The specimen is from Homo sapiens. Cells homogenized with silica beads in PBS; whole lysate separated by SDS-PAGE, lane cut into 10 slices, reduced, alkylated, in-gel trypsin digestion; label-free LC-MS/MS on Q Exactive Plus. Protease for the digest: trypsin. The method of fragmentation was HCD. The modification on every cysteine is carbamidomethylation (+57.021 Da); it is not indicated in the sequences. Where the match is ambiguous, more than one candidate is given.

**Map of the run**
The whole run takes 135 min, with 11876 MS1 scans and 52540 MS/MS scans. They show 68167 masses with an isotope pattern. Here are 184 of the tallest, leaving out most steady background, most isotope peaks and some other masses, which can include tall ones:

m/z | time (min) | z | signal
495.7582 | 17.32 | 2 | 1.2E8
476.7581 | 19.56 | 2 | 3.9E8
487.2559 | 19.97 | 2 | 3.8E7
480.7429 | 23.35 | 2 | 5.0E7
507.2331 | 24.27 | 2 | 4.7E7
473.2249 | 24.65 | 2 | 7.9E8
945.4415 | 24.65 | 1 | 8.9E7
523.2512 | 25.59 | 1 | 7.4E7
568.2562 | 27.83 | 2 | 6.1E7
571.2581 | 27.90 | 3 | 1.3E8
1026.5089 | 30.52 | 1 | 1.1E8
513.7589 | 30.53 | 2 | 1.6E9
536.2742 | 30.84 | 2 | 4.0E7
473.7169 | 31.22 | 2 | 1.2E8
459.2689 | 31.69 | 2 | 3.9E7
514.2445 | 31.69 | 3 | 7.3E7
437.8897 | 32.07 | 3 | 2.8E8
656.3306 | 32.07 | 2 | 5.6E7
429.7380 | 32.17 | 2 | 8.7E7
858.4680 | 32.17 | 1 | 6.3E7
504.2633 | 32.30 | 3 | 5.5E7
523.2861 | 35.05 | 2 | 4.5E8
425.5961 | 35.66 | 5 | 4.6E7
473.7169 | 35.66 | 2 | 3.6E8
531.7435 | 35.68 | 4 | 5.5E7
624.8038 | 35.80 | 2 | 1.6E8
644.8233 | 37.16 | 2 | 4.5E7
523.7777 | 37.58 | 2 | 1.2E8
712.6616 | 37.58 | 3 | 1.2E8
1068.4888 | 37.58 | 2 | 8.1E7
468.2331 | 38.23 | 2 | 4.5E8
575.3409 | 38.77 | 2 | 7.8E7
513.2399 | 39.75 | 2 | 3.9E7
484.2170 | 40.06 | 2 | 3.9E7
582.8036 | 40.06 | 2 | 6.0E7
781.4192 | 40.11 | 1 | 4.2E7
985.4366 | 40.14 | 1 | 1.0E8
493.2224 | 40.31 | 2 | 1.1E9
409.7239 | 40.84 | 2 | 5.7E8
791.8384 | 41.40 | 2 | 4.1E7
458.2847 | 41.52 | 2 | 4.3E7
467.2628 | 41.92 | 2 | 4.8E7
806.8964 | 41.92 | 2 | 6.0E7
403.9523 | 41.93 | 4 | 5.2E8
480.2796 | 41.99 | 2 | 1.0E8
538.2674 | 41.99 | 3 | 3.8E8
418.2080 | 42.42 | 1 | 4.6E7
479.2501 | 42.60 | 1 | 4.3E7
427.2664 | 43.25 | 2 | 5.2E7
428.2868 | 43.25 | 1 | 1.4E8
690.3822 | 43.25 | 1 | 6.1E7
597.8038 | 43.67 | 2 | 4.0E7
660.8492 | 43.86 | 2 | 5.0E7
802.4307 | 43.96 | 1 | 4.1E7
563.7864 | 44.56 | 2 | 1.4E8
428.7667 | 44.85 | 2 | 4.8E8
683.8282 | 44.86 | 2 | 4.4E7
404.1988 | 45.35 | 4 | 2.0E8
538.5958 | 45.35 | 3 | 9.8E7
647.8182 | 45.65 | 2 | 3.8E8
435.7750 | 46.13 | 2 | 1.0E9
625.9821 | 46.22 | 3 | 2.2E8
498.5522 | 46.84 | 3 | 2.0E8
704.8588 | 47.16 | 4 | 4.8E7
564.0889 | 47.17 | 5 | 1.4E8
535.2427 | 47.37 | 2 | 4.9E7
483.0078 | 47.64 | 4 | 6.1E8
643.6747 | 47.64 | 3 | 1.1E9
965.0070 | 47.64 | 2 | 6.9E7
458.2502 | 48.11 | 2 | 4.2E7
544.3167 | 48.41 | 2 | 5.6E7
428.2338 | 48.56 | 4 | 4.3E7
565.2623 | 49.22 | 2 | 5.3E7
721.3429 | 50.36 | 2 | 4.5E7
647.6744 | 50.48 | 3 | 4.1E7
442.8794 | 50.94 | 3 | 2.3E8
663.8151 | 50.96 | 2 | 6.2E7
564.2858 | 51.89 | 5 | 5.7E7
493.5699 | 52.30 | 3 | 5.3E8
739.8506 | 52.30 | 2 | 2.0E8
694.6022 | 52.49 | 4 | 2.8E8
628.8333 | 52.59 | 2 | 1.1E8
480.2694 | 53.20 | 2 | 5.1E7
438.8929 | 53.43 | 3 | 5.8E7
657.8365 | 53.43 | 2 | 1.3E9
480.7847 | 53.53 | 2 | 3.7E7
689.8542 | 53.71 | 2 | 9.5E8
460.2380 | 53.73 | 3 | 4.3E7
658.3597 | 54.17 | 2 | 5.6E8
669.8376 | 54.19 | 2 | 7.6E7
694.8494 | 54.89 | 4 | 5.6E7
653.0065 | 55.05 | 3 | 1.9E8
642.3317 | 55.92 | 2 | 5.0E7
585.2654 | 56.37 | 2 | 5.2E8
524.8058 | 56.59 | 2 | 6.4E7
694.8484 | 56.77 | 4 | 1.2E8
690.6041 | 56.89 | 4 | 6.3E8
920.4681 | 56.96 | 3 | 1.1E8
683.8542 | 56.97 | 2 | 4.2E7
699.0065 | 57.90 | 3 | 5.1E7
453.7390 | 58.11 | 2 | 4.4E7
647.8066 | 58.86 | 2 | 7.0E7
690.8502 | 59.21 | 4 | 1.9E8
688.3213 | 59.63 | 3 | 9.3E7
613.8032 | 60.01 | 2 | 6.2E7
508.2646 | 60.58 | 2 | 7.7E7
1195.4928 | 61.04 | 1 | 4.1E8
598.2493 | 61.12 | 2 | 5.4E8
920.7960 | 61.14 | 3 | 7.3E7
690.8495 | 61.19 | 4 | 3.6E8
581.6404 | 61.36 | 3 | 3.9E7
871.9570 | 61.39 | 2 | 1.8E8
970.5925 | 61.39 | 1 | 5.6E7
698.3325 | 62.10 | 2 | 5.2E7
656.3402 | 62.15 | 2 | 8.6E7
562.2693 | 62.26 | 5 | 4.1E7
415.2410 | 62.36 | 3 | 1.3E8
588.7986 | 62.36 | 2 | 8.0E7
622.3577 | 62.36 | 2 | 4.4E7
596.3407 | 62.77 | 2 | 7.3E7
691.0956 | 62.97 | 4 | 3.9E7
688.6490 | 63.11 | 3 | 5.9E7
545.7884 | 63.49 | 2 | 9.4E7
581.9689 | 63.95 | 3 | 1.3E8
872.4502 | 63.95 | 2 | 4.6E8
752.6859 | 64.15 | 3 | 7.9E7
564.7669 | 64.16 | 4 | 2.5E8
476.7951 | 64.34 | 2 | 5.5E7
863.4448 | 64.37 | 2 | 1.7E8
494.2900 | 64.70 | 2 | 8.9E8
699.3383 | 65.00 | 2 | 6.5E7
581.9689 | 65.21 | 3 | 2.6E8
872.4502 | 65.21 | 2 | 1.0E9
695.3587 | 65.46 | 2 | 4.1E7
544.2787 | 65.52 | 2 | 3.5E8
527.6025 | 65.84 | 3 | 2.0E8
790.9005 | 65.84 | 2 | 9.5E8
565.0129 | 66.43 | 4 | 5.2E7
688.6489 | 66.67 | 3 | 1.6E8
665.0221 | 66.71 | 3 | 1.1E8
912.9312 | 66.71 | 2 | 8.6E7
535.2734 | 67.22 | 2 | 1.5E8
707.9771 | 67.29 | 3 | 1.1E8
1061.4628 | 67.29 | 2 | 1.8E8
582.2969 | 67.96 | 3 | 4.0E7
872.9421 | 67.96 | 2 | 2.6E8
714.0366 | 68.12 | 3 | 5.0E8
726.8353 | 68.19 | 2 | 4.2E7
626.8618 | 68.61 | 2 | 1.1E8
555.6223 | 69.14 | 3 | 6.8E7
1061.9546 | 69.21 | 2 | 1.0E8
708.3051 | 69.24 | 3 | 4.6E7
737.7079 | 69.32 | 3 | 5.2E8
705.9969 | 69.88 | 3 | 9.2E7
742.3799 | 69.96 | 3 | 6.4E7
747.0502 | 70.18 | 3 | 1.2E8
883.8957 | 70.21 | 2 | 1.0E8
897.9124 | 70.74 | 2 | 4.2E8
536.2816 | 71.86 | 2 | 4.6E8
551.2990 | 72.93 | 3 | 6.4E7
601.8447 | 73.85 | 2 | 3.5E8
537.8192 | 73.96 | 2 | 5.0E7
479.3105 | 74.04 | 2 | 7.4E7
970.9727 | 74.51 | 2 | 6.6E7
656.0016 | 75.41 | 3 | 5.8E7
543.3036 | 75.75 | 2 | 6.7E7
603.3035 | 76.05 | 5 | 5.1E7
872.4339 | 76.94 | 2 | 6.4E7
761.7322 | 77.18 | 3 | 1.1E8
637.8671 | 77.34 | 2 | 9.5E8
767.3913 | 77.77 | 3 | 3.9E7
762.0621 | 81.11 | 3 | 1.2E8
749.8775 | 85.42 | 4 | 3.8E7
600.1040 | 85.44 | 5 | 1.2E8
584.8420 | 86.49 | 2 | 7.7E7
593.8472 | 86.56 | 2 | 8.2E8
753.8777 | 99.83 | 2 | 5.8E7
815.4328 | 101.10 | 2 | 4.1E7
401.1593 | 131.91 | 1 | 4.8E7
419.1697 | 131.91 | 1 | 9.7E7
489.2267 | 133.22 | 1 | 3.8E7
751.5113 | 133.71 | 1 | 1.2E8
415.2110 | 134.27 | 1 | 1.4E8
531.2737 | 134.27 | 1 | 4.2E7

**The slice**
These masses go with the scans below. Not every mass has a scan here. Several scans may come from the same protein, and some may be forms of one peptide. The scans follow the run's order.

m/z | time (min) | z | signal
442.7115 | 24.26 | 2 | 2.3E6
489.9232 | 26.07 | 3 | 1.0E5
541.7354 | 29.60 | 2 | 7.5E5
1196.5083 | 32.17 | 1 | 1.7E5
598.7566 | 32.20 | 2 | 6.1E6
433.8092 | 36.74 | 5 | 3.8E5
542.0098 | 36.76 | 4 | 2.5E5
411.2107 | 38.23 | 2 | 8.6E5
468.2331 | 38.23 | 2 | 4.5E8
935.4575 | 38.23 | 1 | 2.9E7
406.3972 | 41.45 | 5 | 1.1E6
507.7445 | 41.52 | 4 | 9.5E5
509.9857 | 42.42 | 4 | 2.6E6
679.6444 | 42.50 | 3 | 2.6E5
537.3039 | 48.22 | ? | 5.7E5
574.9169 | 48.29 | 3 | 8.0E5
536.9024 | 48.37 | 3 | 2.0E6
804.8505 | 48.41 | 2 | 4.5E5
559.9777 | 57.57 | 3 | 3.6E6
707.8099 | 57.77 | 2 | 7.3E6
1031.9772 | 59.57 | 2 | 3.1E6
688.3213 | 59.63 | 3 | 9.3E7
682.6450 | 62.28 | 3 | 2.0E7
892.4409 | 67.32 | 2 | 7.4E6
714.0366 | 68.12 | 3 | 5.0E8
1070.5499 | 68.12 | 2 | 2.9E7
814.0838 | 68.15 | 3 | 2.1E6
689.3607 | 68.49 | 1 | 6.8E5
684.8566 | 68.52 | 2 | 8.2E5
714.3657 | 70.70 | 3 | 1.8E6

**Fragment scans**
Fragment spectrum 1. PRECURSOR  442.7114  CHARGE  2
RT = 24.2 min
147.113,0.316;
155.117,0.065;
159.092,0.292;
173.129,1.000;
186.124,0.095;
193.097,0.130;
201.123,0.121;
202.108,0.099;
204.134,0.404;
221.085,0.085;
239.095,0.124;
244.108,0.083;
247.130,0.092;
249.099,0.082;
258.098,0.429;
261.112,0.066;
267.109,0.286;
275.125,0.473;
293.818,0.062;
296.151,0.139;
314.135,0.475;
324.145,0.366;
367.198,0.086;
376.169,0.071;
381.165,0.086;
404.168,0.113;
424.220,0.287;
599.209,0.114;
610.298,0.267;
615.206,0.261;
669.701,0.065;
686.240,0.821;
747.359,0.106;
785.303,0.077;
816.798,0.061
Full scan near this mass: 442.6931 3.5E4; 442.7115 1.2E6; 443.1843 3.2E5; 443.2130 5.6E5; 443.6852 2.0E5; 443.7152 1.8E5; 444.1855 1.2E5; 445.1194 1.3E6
Peptide call: HHWGYGK (confidence 99%)
Source protein: Carbonic anhydrase 2 (CA2, P00918)
Annotated peaks:
275.125 b2
204.134 y2
147.113 y1
159.092 imm(W)
424.220 y4
610.298 y5
747.359 y6
186.124 y2-H2O
247.130 a2
381.165 HWG internal
367.198 y3

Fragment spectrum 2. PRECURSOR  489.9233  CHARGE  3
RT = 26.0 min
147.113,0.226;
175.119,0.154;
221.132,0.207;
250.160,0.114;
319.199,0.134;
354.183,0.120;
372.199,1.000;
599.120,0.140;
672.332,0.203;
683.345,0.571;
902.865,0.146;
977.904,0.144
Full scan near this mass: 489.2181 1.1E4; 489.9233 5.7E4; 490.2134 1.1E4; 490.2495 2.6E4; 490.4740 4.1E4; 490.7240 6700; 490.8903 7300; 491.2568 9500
Peptide call: RQSPVDIDTHTAK (confidence 90%)
Source protein: Carbonic anhydrase 2 (CA2, P00918)
Annotated peaks:
372.199 b3
683.345 b6
147.113 y1
672.332 y6
319.199 y3

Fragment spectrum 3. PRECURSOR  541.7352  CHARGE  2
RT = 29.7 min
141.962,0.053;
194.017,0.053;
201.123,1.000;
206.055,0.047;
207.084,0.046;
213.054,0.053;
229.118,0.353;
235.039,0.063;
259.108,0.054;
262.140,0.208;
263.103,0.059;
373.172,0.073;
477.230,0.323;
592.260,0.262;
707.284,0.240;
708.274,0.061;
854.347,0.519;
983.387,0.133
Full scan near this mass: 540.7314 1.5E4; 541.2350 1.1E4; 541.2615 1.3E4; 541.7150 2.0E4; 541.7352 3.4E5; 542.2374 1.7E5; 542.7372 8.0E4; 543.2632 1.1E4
Peptide call: VEFDDSQDK (confidence 99%)
Source protein: Carbonic anhydrase 2 (CA2, P00918)
Annotated peaks:
201.123 a2
854.347 y7
229.118 b2
477.230 y4
592.260 y5
707.284 y6
262.140 y2
983.387 y8
373.172 y3-NH3
263.103 FD internal

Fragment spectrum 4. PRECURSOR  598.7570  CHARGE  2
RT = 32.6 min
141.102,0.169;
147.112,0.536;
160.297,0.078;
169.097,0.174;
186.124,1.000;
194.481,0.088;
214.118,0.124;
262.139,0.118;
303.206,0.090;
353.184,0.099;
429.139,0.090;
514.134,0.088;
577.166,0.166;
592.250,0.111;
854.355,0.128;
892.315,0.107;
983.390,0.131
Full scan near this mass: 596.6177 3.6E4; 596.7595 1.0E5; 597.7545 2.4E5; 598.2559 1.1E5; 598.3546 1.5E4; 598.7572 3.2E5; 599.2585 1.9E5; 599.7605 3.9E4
Against scan 3, this peptide measures about 114.04 Da heavier. Shared peaks include scan 3's y2, y5, y7 and y8.
Peptide call: NVEFDDSQDK (confidence 99%)
Source protein: Carbonic anhydrase 2 (CA2, P00918)
Annotated peaks:
186.124 a2
147.112 y1
983.390 y8
854.355 y7
214.118 b2
262.139 y2
592.250 y5

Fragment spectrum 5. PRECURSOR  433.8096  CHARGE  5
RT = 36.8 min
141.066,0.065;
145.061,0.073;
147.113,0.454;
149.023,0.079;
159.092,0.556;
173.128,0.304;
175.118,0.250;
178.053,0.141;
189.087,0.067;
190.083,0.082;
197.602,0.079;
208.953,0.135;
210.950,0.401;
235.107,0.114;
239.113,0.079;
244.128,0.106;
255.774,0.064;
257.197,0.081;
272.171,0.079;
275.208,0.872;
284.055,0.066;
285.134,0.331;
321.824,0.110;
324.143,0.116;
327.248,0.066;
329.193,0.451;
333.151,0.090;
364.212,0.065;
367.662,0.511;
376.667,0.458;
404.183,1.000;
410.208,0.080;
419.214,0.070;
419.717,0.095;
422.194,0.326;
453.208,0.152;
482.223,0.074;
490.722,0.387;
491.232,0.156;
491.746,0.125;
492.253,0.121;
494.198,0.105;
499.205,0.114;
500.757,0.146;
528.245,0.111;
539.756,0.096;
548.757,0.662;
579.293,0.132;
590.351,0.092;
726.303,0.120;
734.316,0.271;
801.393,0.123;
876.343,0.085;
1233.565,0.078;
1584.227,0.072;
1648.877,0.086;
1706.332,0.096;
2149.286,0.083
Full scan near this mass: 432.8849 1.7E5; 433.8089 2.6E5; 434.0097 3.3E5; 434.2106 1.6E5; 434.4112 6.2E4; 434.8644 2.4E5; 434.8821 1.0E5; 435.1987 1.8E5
Peptide call: HFHWGSLDGQGSEHTVDKK (confidence 99%)
Source protein: Carbonic anhydrase 2 (CA2, P00918)
Annotated peaks:
404.183 b3-H2O
275.208 y2
159.092 imm(W)
367.662 b6-H2O++
376.667 b6++
147.113 y1
490.722 b8++
285.134 b2
422.194 b3
734.316 b6-H2O
453.208 HTVD internal
500.757 y9++
324.143 b5-H2O++
244.128 DK internal
590.351 y5
333.151 b5++
257.197 y2-H2O
239.113 HT internal
145.061 GS internal
364.212 y6++

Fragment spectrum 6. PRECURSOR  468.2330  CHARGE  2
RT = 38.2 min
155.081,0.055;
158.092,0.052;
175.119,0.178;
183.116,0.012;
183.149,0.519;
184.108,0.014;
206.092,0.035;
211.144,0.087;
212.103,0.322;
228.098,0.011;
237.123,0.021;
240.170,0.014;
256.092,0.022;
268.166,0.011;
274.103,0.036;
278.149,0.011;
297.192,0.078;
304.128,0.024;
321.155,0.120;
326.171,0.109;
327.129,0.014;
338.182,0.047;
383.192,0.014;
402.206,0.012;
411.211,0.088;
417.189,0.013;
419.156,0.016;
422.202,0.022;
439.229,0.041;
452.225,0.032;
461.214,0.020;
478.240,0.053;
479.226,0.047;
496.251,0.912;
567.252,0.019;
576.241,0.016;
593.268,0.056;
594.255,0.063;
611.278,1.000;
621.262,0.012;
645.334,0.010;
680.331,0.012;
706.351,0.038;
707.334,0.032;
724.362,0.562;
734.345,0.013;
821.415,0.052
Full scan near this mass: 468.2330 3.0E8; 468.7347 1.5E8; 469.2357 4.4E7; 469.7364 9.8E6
Peptide call: GGPLDGTYR (confidence 99%)
Source protein: Carbonic anhydrase 2 (CA2, P00918)
Annotated peaks:
611.278 y5
496.251 y4
724.362 y6
183.149 PL-CO internal
212.103 b3
175.119 y1
321.155 y2-NH3
326.171 PLD internal
411.211 y7++
211.144 PL internal
594.255 y5-NH3
593.268 y5-H2O
155.081 GP internal
478.240 y4-H2O
158.092 y1-NH3
821.415 y7
479.226 b6-H2O
338.182 y2
439.229 y3
706.351 y6-H2O
274.103 DGT internal
707.334 y6-NH3
422.202 b5-H2O
256.092 DGT-H2O internal
184.108 a3
383.192 GPLD internal
402.206 y7-H2O++
268.166 GPL internal

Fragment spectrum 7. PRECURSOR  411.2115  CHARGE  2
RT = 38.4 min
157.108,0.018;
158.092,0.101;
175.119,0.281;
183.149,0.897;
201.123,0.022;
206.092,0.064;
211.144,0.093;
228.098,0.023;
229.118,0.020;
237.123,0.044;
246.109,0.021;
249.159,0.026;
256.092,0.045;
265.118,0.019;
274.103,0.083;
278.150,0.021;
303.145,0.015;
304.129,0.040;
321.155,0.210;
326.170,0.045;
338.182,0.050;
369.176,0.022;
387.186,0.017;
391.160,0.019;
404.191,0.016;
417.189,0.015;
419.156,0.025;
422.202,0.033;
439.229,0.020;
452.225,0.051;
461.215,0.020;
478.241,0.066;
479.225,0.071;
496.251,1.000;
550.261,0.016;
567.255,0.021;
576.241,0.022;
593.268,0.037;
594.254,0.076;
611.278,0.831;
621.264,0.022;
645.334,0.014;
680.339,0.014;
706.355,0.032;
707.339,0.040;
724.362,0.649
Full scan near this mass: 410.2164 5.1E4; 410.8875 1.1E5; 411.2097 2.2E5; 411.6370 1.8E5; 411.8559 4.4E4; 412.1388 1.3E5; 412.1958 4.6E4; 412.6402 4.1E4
Compared with scan 6, this peptide measures about 114.04 Da lighter. The two peak together, so the shorter may have broken off the longer in the ion source. Recurring here: scan 6's y1, y2, y3, y4, y5 and y6.
Peptide call: PLDGTYR (confidence 99%)
Source protein: Carbonic anhydrase 2 (CA2, P00918)
Annotated peaks:
496.251 y4
183.149 a2
611.278 y5
724.362 y6
175.119 y1
321.155 y2-NH3
158.092 y1-NH3
211.144 b2
274.103 DGT internal
594.254 y5-NH3
479.225 y4-NH3
478.241 y4-H2O
338.182 y2
326.170 b3
256.092 DGT-H2O internal
237.123 TY-CO internal
707.339 y6-NH3
593.268 y5-H2O
422.202 y3-NH3
706.355 y6-H2O
201.123 LD-CO internal
229.118 LD internal
439.229 y3
265.118 TY internal
157.108 y1-H2O
387.186 LDGT internal

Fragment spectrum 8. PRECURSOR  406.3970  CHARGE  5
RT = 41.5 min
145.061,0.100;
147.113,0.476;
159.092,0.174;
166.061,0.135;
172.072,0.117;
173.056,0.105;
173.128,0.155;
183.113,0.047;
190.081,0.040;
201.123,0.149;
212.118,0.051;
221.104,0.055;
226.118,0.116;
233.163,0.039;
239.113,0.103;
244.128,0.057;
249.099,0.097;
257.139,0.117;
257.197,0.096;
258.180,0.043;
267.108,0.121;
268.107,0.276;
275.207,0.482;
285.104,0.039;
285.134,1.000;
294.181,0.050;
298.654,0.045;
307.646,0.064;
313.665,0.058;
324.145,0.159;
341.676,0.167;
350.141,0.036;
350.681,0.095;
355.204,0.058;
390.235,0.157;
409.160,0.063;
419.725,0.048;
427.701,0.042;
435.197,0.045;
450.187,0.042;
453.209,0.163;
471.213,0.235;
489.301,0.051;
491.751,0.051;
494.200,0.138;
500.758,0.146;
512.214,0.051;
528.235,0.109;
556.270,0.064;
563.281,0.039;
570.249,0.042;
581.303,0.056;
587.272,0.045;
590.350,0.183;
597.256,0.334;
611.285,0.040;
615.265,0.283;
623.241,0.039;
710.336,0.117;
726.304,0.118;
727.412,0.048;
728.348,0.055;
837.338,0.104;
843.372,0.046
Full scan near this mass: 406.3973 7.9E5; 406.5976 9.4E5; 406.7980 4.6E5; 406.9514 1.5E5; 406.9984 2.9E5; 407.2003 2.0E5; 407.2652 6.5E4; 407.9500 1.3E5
Compared with scan 5, this peptide measures about 137.06 Da lighter. The peaks in common include that scan's y1, y2, y5 and y9++. Shifted by that mass: scan 5's b3 to 285.134 (b2 here).
Peptide call: FHWGSLDGQGSEHTVDKK (confidence 99%)
Source protein: Carbonic anhydrase 2 (CA2, P00918)
Annotated peaks:
285.134 b2
275.207 y2
147.113 y1
597.256 b5-H2O
615.265 b5
471.213 b3
590.350 y5
159.092 imm(W)
453.209 HTVD internal
324.145 HW internal
390.235 y3
173.128 SL-CO internal
201.123 SL internal
500.758 y9++
267.108 EH internal
257.139 a2
710.336 b6-H2O
528.235 b4
173.056 DG internal
239.113 HT internal
145.061 GS internal
249.099 EH-H2O internal
257.197 y2-H2O
556.270 y10-NH3++
355.204 y6-H2O++
244.128 DK internal
221.104 HT-H2O internal
728.348 b6
491.751 y9-H2O++
489.301 y4
419.725 y7-H2O++
727.412 y6
183.113 SL-H2O internal
843.372 b7
587.272 a5
258.180 y2-NH3

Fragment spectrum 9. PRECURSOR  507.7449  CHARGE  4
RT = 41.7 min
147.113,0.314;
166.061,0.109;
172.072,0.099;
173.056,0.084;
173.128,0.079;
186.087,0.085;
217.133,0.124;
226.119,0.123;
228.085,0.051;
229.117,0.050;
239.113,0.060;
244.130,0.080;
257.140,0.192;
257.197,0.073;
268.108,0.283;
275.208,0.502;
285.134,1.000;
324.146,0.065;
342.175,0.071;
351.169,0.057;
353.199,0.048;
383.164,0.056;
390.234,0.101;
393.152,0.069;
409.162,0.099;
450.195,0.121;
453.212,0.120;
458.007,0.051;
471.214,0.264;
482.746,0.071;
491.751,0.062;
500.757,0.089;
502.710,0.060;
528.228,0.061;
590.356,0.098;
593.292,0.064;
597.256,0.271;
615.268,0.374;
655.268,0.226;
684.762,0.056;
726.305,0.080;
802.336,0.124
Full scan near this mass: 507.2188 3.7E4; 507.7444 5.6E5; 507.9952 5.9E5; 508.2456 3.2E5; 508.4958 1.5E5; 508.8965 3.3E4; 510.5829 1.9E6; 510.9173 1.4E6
Same neutral mass as scan 8, at another charge and at about the same time. Recurring here: that scan's b2, b3, b5, y1, y2, y3, y5 and y9++.
Peptide call: FHWGSLDGQGSEHTVDKK (confidence 99%)
Source protein: Carbonic anhydrase 2 (CA2, P00918)
Annotated peaks:
285.134 b2
275.208 y2
615.268 b5
147.113 y1
597.256 b5-H2O
471.214 b3
257.140 a2
453.212 HTVD internal
390.234 y3
590.356 y5
500.757 y9++
186.087 GQ internal
173.056 DG internal
244.130 DK internal
257.197 y2-H2O
324.146 HW internal
593.292 y11++
491.751 y9-H2O++
239.113 HT internal
229.117 LD internal

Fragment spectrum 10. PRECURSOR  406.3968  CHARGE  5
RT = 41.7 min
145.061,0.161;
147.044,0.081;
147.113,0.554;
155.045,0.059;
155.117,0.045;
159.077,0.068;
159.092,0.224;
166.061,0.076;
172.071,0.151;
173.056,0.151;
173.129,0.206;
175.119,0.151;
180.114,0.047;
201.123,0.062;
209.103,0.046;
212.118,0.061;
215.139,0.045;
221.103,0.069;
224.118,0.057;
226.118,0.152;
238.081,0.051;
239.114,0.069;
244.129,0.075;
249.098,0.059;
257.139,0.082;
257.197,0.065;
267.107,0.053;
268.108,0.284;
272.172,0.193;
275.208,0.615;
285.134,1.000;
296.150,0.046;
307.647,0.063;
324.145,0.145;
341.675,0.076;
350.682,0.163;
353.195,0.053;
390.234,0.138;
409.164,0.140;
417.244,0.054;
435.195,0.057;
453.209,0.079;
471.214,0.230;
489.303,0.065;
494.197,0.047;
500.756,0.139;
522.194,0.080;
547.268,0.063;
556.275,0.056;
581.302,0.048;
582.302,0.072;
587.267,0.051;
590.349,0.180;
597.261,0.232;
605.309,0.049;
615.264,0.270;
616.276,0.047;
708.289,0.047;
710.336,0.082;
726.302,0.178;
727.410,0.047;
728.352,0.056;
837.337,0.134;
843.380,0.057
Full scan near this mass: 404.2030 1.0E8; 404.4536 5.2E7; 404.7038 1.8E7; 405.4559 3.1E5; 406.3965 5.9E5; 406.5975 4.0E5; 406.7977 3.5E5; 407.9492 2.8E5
Same precursor as scan 8 and at about the same time. Recurring here: scan 8's b7, y1, y2, y3, y4, y5, y6 and y9++.
Peptide call: FHWGSLDGQGSEHTVDKK (confidence 99%)
Source protein: Carbonic anhydrase 2 (CA2, P00918)
Annotated peaks:
285.134 b2
275.208 y2
147.113 y1
615.264 b5
597.261 b5-H2O
471.214 b3
159.092 imm(W)
173.129 SL-CO internal
590.349 y5
145.061 GS internal
173.056 DG internal
324.145 HW internal
500.756 y9++
390.234 y3
257.139 a2
710.336 b6-H2O
453.209 HTVD internal
244.129 DK internal
239.114 HT internal
221.103 HT-H2O internal
489.303 y4
257.197 y2-H2O
201.123 SL internal
249.098 EH-H2O internal
843.380 b7
728.352 b6
556.275 y10-NH3++
267.107 EH internal
727.410 y6
296.150 HW-CO internal

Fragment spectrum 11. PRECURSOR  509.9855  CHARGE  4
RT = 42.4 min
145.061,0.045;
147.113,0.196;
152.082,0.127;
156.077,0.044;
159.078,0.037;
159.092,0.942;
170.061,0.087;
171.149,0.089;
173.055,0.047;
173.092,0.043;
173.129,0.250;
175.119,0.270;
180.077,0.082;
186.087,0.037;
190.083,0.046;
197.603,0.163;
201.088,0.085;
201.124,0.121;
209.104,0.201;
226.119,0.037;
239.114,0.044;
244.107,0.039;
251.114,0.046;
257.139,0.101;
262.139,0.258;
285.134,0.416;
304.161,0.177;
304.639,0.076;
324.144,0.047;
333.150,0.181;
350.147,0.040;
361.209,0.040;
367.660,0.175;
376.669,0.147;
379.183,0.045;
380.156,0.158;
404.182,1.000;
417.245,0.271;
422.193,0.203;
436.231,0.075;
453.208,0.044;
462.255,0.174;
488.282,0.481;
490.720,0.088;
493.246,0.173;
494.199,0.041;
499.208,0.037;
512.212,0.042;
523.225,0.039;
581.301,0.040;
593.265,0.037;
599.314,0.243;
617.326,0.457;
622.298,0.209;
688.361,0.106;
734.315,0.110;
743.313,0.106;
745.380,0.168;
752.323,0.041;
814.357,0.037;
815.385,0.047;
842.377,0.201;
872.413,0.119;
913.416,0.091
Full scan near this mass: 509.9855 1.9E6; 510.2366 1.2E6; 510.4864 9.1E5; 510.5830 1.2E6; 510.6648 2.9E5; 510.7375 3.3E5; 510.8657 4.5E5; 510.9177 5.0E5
Compared with scan 5, the neutral mass is about 128.10 Da lighter. Recurring here: that scan's b2, b3, b5++, b6++, b8++ and y1. Shifted by that mass: scan 5's y5 to 462.255 (y4 here).
Peptide call: HFHWGSLDGQGSEHTVDK (confidence 99%)
Source protein: Carbonic anhydrase 2 (CA2, P00918)
Annotated peaks:
404.182 b3-H2O
159.092 imm(W)
285.134 b2
262.139 y2
173.129 SL-CO internal
599.314 y5
422.193 b3
147.113 y1
333.150 b5++
367.660 b6-H2O++
462.255 y4
376.669 b6++
201.124 SL internal
872.413 y8
734.315 b6-H2O
257.139 a2
490.720 b8++
304.639 b4++
815.385 y7
173.055 DG internal
324.144 b5-H2O++
145.061 GS internal
453.208 HTVD internal
239.114 HT internal
752.323 b6
361.209 y3
581.301 y5-H2O
244.107 WG internal
186.087 GQ internal

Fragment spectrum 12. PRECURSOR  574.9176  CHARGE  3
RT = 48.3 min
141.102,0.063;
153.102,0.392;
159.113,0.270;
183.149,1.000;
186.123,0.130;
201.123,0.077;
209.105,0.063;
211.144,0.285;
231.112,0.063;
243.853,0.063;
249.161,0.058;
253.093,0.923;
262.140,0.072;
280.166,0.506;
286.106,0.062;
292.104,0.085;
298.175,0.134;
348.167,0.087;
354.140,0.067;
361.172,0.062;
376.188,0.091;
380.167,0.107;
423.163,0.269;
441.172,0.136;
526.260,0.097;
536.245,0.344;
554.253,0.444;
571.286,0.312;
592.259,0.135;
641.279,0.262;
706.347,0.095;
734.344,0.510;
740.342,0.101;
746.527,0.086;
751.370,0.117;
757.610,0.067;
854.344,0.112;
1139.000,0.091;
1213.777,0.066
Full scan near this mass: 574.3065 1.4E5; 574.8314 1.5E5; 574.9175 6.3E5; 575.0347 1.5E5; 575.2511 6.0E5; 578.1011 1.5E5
Compared with scan 4, the neutral mass is about 526.23 Da heavier. Recurring here: that scan's y2, y5 and y7. Shifted by that mass: scan 4's b2 to 740.342 (b7 here).
Peptide call: NGHAFNVEFDDSQDK (confidence 90%)
Source protein: Carbonic anhydrase 2 (CA2, P00918)
Annotated peaks:
641.279 b6
592.259 y5
854.344 y7
380.167 b4
740.342 b7
292.104 b3-NH3
262.140 y2
354.140 y6++

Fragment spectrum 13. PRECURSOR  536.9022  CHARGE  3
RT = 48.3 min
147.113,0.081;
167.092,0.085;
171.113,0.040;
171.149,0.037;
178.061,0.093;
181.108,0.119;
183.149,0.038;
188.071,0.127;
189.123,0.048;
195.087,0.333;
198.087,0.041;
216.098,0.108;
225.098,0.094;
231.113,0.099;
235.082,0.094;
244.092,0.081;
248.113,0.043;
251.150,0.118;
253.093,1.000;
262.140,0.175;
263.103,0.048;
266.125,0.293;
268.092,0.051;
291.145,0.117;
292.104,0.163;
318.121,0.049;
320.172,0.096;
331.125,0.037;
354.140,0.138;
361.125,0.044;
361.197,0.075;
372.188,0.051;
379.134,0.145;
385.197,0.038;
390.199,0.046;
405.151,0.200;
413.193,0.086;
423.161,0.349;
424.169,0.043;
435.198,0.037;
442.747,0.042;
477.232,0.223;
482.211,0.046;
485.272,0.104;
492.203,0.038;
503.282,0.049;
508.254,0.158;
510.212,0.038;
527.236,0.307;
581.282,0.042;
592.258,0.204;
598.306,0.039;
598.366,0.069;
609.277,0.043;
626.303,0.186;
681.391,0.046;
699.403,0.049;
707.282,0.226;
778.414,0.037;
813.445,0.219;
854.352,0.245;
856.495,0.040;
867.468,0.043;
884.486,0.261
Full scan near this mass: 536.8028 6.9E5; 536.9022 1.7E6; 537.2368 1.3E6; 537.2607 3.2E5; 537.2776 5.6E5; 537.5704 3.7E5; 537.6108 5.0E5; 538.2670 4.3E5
Against scan 12, the neutral mass is about 114.05 Da lighter. Shared peaks include scan 12's y2, y5, y6++ and y7. Shifted by that mass: scan 12's b4 to 266.125 (b3 here), b6 to 527.236 (b5 here), b7 to 626.303 (b6 here).
Peptide call: GHAFNVEFDDSQDK (confidence 99%)
Source protein: Carbonic anhydrase 2 (CA2, P00918)
Annotated peaks:
195.087 b2
527.236 b5
266.125 b3
854.352 y7
707.282 y6
477.232 y4
592.258 y5
626.303 b6
262.140 y2
354.140 y6++
413.193 b4
167.092 a2
147.113 y1
372.188 y3-H2O
390.199 y3
609.277 b6-NH3
248.113 b3-H2O
598.306 a6
492.203 y8++
510.212 b5-NH3
385.197 a4
331.125 DSQ internal

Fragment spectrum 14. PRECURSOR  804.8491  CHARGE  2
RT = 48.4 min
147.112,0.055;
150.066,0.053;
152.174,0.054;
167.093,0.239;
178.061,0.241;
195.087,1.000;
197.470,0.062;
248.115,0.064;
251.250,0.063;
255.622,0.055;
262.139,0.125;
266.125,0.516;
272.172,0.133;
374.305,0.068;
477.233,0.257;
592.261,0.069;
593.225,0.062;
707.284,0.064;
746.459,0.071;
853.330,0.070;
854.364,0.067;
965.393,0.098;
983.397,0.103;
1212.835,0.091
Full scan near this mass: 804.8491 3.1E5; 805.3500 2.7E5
Same neutral mass as scan 13, in a different charge state and at about the same time. The peaks in common include that scan's b2, b3, y1, y2, y4, y5, y6 and y7.
Peptide call: GHAFNVEFDDSQDK (confidence 99%)
Source protein: Carbonic anhydrase 2 (CA2, P00918)
Annotated peaks:
195.087 b2
266.125 b3
477.233 y4
167.093 a2
262.139 y2
983.397 y8
965.393 y8-H2O
592.261 y5
854.364 y7
707.284 y6
248.115 b3-H2O
147.112 y1

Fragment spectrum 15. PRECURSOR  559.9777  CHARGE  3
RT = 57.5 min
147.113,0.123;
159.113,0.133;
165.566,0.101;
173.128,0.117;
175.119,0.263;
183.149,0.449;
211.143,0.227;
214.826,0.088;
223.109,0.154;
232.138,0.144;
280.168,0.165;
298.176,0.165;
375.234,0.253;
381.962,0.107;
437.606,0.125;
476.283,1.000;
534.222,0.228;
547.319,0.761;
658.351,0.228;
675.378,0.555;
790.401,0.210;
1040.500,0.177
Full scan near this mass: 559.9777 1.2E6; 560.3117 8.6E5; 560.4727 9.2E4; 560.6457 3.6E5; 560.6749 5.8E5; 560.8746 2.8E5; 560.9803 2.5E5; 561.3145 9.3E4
Peptide call: LKPLSVSYDQATSLR (confidence 99%)
Source protein: Carbonic anhydrase 2 (CA2, P00918)
Annotated peaks:
476.283 y4
547.319 y5
675.378 y6
183.149 PL-CO internal
175.119 y1
375.234 y3
658.351 y6-NH3
211.143 PL internal
790.401 y7
1040.500 y9
298.176 PLS internal

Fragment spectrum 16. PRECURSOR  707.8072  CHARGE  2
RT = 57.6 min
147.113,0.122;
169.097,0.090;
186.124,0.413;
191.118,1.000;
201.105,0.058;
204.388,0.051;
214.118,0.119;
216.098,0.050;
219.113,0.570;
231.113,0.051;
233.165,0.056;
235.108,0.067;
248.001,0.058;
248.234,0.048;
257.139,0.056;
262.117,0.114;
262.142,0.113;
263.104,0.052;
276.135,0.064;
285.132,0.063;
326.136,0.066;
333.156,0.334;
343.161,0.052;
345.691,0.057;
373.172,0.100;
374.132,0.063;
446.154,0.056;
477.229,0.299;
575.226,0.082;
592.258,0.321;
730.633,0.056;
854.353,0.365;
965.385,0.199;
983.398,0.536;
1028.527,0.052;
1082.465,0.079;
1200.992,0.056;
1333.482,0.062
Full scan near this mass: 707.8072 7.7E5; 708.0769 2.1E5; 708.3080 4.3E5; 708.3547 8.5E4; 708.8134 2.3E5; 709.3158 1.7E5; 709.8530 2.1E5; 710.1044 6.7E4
Relative to scan 14, this peptide measures about 194.08 Da lighter. Recurring here: that scan's y1, y2, y4, y5, y7 and y8.
Peptide call: AFNVEFDDSQDK (confidence 99%)
Source protein: Carbonic anhydrase 2 (CA2, P00918)
Annotated peaks:
191.118 a2
219.113 b2
983.398 y8
186.124 NV-CO internal
854.353 y7
333.156 b3
592.258 y5
477.229 y4
965.385 y8-H2O
147.113 y1
214.118 NV internal
262.117 FN internal
262.142 y2
373.172 y3-NH3
575.226 y5-NH3
1082.465 y9
235.108 FD-CO internal
201.105 b2-H2O
446.154 DDSQ internal
343.161 NVE internal
263.104 FD internal
216.098 SQ internal

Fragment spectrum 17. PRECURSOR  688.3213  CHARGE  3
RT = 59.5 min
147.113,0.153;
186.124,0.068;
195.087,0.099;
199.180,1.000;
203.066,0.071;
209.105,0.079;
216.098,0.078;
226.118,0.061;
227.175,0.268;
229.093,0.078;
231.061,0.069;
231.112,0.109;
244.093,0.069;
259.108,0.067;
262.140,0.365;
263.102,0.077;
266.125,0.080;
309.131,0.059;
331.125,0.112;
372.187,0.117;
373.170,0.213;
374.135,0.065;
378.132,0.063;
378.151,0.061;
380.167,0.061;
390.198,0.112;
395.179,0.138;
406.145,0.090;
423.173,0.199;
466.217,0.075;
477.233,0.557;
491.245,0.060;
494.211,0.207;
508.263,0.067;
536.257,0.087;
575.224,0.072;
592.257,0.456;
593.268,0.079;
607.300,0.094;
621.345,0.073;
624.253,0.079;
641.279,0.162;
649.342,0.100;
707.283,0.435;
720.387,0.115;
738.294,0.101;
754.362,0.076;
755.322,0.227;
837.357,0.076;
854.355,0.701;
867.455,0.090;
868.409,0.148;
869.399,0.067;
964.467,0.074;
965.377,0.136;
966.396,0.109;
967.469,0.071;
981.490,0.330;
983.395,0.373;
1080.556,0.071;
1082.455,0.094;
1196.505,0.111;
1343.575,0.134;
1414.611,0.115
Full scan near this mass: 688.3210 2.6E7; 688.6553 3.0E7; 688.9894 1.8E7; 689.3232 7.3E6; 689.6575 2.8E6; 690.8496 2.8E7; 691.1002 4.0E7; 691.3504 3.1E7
Against scan 12, this peptide measures about 340.21 Da heavier. Recurring here: that scan's y2, y5 and y7. Moved by the same mass: that scan's b6 to 981.490 (b9 here), b7 to 1080.556 (b10 here).
Peptide call: ILNNGHAFNVEFDDSQDK (confidence 99%)
Source protein: Carbonic anhydrase 2 (CA2, P00918)
Annotated peaks:
199.180 a2
854.355 y7
477.233 y4
592.257 y5
707.283 y6
983.395 y8
262.140 y2
981.490 b9
227.175 b2
373.170 y3-NH3
423.173 NNGH internal
147.113 y1
965.377 y8-H2O
1343.575 y11
372.187 y3-H2O
1414.611 y12
331.125 DSQ internal
390.198 y3
1196.505 y10
649.342 b6
195.087 GH internal
1082.455 y9
266.125 GHA internal
209.105 HA internal
216.098 SQ internal
229.093 NN internal
263.102 FD internal
964.467 b9-NH3
621.345 a6
575.224 y5-NH3
1080.556 b10
203.066 DS internal
231.061 DD internal
244.093 QD internal
378.132 FDD internal
380.167 NGHA internal
491.245 b9++
309.131 NGH internal

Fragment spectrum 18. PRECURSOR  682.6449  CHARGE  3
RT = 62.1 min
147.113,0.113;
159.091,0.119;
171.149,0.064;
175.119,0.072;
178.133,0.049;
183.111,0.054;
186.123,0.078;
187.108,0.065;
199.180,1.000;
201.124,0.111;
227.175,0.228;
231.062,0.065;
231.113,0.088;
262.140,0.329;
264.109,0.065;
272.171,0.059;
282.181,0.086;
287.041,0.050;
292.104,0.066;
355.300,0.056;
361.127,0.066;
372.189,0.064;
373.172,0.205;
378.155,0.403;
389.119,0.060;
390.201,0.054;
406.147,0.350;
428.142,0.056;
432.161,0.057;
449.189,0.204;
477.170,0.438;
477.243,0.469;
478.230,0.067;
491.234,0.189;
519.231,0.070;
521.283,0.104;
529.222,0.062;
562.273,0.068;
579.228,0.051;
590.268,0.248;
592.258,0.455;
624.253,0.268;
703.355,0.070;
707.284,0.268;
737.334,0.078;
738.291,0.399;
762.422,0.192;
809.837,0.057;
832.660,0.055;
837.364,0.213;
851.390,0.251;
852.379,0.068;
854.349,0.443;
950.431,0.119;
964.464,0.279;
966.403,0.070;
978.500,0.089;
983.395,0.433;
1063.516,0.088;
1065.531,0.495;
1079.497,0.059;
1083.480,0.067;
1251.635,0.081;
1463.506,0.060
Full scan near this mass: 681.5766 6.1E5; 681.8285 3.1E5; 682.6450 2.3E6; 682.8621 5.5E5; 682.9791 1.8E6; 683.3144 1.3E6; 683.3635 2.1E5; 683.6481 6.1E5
Peptide call: ILN[Ammonia-loss]NGHAFNVEFDDSQDK (confidence 35%) or ILNN[Ammonia-loss]GHAFNVEFDDSQDK (confidence 35%)
Localization is not certain.
Source protein: Carbonic anhydrase 2 (CA2, P00918), if the peptide is right
Annotated peaks (best match):
199.180 a2
477.243 b5-H2O
592.258 y5
854.349 y7
983.395 y8
406.147 N[Ammonia-loss]NGH internal
262.140 y2
964.464 b9
707.284 y6
227.175 b2
373.172 y3-NH3
147.113 y1
703.355 b7
478.230 b5-NH3
231.062 DD internal
372.189 y3-H2O
390.201 y3

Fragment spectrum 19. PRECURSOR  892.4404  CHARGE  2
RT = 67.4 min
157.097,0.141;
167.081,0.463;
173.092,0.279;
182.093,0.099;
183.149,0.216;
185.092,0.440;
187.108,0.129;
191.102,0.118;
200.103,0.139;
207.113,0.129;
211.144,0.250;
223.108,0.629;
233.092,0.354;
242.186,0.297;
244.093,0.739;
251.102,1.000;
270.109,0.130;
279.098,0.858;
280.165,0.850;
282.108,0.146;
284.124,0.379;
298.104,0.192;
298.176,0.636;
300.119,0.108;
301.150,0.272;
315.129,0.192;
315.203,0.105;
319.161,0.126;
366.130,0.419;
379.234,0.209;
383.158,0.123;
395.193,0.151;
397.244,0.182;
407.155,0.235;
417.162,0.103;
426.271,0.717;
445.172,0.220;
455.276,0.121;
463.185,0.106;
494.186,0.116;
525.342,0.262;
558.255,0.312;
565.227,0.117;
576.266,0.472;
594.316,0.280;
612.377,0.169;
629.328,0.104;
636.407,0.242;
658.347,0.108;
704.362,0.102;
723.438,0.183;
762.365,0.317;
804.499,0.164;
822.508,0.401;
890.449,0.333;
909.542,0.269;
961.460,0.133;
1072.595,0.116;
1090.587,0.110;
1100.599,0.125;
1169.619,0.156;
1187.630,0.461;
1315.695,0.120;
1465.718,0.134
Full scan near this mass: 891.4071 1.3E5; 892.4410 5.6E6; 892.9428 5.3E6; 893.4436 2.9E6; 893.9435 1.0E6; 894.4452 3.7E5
Peptide call: YDPSLKPLSVSYDQAT (confidence 99%)
Source protein: Carbonic anhydrase 2 (CA2, P00918)
Annotated peaks:
251.102 a2
279.098 b2
280.165 PSL-H2O internal
426.271 PSLK internal
298.176 PSL internal
576.266 b5
1187.630 b11
366.130 SYD internal
558.255 b5-H2O
594.316 b11++
173.092 y2-H2O
301.150 y3-H2O
636.407 PSLKPL internal
407.155 YDQ internal
445.172 b4-H2O
315.129 DQA internal
397.244 PLSV internal
1169.619 b11-H2O
282.108 DPS-H2O internal
1465.718 b13
319.161 y3
1100.599 b10
191.102 y2
494.186 SYDQ internal
300.119 DPS internal
463.185 b4
417.162 y4-NH3
704.362 b6

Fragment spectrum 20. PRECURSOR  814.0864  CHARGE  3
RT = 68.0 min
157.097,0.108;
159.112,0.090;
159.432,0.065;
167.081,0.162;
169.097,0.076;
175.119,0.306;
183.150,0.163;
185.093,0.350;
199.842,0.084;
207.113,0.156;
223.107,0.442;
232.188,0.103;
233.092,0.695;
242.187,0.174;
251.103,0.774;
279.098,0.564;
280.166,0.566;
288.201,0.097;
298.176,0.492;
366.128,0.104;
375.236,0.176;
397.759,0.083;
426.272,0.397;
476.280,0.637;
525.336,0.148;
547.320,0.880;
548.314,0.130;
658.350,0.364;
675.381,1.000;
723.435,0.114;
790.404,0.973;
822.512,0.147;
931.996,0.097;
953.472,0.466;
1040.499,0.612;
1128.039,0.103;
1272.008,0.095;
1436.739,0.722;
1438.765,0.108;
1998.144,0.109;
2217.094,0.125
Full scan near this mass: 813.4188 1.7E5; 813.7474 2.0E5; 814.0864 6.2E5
Compared with scan 15, the neutral mass is about 762.33 Da heavier. Shared peaks include scan 15's y1, y3, y4, y5, y6, y7 and y9.
Peptide call: TAKYDPSLKPLSVSYDQATSLR (confidence 90%)
Source protein: Carbonic anhydrase 2 (CA2, P00918)
Annotated peaks:
675.381 y6
790.404 y7
547.320 y5
251.103 SY internal
1436.739 y13
233.092 SY-H2O internal
476.280 y4
1040.499 y9
280.166 PSL-H2O internal
279.098 YD internal
298.176 PSL internal
953.472 y8
223.107 SY-CO internal
426.272 PSLK internal
658.350 y6-NH3
185.093 PS internal
175.119 y1
375.236 y3
242.187 LK internal
167.081 PS-H2O internal
157.097 PS-CO internal
366.128 SYD internal
288.201 y2

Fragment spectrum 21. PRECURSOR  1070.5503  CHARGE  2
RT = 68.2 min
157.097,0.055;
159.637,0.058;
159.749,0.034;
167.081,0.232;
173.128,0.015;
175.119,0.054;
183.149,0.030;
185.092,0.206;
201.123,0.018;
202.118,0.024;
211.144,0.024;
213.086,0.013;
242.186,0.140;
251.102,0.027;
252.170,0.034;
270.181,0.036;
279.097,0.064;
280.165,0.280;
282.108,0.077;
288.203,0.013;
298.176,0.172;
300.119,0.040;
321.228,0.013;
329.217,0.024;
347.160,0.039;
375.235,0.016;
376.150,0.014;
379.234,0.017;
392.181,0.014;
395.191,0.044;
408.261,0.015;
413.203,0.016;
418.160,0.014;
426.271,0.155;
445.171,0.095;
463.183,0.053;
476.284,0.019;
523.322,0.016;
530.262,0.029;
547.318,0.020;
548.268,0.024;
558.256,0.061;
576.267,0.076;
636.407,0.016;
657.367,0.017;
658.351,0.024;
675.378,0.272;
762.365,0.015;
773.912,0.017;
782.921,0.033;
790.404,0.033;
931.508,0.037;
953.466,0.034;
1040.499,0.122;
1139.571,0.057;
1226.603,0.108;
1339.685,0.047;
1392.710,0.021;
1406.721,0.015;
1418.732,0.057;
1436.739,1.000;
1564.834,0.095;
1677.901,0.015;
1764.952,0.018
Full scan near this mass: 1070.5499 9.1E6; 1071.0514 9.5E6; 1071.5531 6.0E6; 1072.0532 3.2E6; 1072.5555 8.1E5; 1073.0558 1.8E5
Against scan 20, this peptide measures about 300.15 Da lighter. Shared peaks include that scan's y3, y4, y5, y6, y7, y8, y9 and y13.
Peptide call: YDPSLKPLSVSYDQATSLR (confidence 99%)
Source protein: Carbonic anhydrase 2 (CA2, P00918)
Annotated peaks:
1436.739 y13
280.165 PSL-H2O internal
675.378 y6
167.081 PS-H2O internal
185.092 PS internal
298.176 PSL internal
426.271 PSLK internal
242.186 LK internal
1040.499 y9
1226.603 y11
445.171 b4-H2O
1564.834 y14
282.108 DPS-H2O internal
576.267 b5
279.097 b2
558.256 b5-H2O
1418.732 y13-H2O
1139.571 y10
157.097 PS-CO internal
175.119 y1
463.183 b4
1339.685 y12
300.119 DPS internal
931.508 y17++
953.466 y8
782.921 y14++
790.404 y7
183.149 PL-CO internal
251.102 a2
329.217 SLK internal
548.268 a5
211.144 PL internal
658.351 y6-NH3
547.318 y5
476.284 y4
201.123 SL internal
1764.952 y16
773.912 y14-H2O++
657.367 y6-H2O
523.322 PSLKP internal
636.407 PSLKPL internal
375.235 y3
413.203 DPSL internal
173.128 SL-CO internal
376.150 b3
288.203 y2
213.086 DP internal

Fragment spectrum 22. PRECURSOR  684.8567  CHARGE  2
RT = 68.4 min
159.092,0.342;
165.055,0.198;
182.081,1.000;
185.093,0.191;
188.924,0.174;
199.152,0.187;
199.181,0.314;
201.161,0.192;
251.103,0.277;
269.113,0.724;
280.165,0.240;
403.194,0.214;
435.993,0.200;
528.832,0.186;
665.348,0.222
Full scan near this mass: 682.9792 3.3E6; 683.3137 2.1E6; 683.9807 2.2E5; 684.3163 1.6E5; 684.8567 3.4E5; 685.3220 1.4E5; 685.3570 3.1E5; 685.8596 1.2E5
Against scan 21, this peptide measures about 771.39 Da lighter. Shifted by that mass: scan 21's y8 to 182.081 (y1 here), y9 to 269.113 (y2 here), y13 to 665.348 (y6 here).
Peptide call: YDPSLKPLSVSY (confidence 85%)
Source protein: Carbonic anhydrase 2 (CA2, P00918)
Annotated peaks:
182.081 y1
269.113 y2
251.103 a2
665.348 y6
185.093 PS internal

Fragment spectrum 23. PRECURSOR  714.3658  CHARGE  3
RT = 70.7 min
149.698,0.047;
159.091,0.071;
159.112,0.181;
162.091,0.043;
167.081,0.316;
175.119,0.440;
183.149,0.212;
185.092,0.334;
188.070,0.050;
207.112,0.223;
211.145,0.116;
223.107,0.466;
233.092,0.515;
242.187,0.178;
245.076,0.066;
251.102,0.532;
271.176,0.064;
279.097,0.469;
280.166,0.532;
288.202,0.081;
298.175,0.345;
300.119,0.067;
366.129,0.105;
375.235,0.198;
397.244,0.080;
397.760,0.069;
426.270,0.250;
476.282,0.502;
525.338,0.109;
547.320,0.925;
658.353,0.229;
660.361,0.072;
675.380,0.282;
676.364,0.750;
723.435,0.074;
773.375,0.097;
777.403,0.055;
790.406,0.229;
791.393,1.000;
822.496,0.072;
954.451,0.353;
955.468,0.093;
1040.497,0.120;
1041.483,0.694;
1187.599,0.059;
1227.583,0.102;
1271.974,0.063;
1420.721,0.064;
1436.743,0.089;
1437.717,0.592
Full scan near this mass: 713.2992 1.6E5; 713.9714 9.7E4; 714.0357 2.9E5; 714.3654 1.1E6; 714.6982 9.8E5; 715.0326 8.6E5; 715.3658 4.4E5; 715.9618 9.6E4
Against scan 21, the neutral mass is about 0.99 Da heavier. Shared peaks include that scan's b2, y1, y2, y3, y4 and y5. Moved by the same mass: that scan's y6 to 676.364, y7 to 791.393, y8 to 954.451, y9 to 1041.483, y11 to 1227.583.
Peptide call: YDPSLKPLSVSYDQ[Deamidated]ATSLR (confidence 95%)
Source protein: Carbonic anhydrase 2 (CA2, P00918)
Annotated peaks:
791.393 y7
547.320 y5
676.364 y6
1041.483 y9
1437.717 y13
251.102 a2
280.166 PSL-H2O internal
476.282 y4
279.097 b2
175.119 y1
954.451 y8
298.175 PSL internal
185.092 PS internal
167.081 PS-H2O internal
426.270 PSLK internal
658.353 y6-H2O
183.149 PL-CO internal
375.235 y3
242.187 LK internal
211.145 PL internal
366.129 SYD internal
1227.583 y11
773.375 y7-H2O
288.202 y2
397.244 PLSV internal
300.119 DPS internal
245.076 DQ[Deamidated] internal
271.176 y2-NH3

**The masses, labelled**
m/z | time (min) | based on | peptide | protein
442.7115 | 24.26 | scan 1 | HHWGYGK | CA2
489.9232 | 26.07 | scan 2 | RQSPVDIDTHTAK | CA2
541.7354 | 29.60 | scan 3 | VEFDDSQDK | CA2
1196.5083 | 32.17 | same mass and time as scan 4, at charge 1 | NVEFDDSQDK | CA2
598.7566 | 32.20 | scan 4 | NVEFDDSQDK | CA2
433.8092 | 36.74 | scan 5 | HFHWGSLDGQGSEHTVDKK | CA2
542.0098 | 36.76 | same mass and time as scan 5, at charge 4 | HFHWGSLDGQGSEHTVDKK | CA2
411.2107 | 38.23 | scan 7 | PLDGTYR | CA2
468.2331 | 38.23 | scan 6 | GGPLDGTYR | CA2
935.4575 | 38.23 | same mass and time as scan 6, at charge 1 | GGPLDGTYR | CA2
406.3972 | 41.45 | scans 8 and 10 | FHWGSLDGQGSEHTVDKK | CA2
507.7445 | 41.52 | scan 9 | FHWGSLDGQGSEHTVDKK | CA2
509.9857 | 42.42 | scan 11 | HFHWGSLDGQGSEHTVDK | CA2
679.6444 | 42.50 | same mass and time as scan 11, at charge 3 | HFHWGSLDGQGSEHTVDK | CA2
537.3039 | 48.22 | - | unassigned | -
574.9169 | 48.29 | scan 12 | NGHAFNVEFDDSQDK | CA2
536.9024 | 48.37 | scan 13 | GHAFNVEFDDSQDK | CA2
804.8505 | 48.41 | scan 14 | GHAFNVEFDDSQDK | CA2
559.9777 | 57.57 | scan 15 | LKPLSVSYDQATSLR | CA2
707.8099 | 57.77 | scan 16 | AFNVEFDDSQDK | CA2
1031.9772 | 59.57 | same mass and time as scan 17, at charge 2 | ILNNGHAFNVEFDDSQDK | CA2
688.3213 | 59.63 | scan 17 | ILNNGHAFNVEFDDSQDK | CA2
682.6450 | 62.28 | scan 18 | ILN[Ammonia-loss]NGHAFNVEFDDSQDK (only a guess) | CA2, if the peptide is right
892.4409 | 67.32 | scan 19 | YDPSLKPLSVSYDQAT | CA2
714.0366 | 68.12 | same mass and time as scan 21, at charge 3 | YDPSLKPLSVSYDQATSLR | CA2
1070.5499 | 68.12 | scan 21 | YDPSLKPLSVSYDQATSLR | CA2
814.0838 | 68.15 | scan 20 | TAKYDPSLKPLSVSYDQATSLR | CA2
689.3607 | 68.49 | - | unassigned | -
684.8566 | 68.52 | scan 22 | YDPSLKPLSVSY | CA2
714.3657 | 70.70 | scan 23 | YDPSLKPLSVSYDQ[Deamidated]ATSLR | CA2

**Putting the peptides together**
- Scans 1, 2, 3, 4, 5, 6, 7, 8, 9, 10, 11, 12, 13, 14, 15, 16, 17, 19, 20, 21, 22 and 23: 18 peptides of Carbonic anhydrase 2 (CA2, P00918). These scans cover residues 3-9, 27-76, 81-89 and 94-112 of its 260 residues. Scan 18 may belong here too.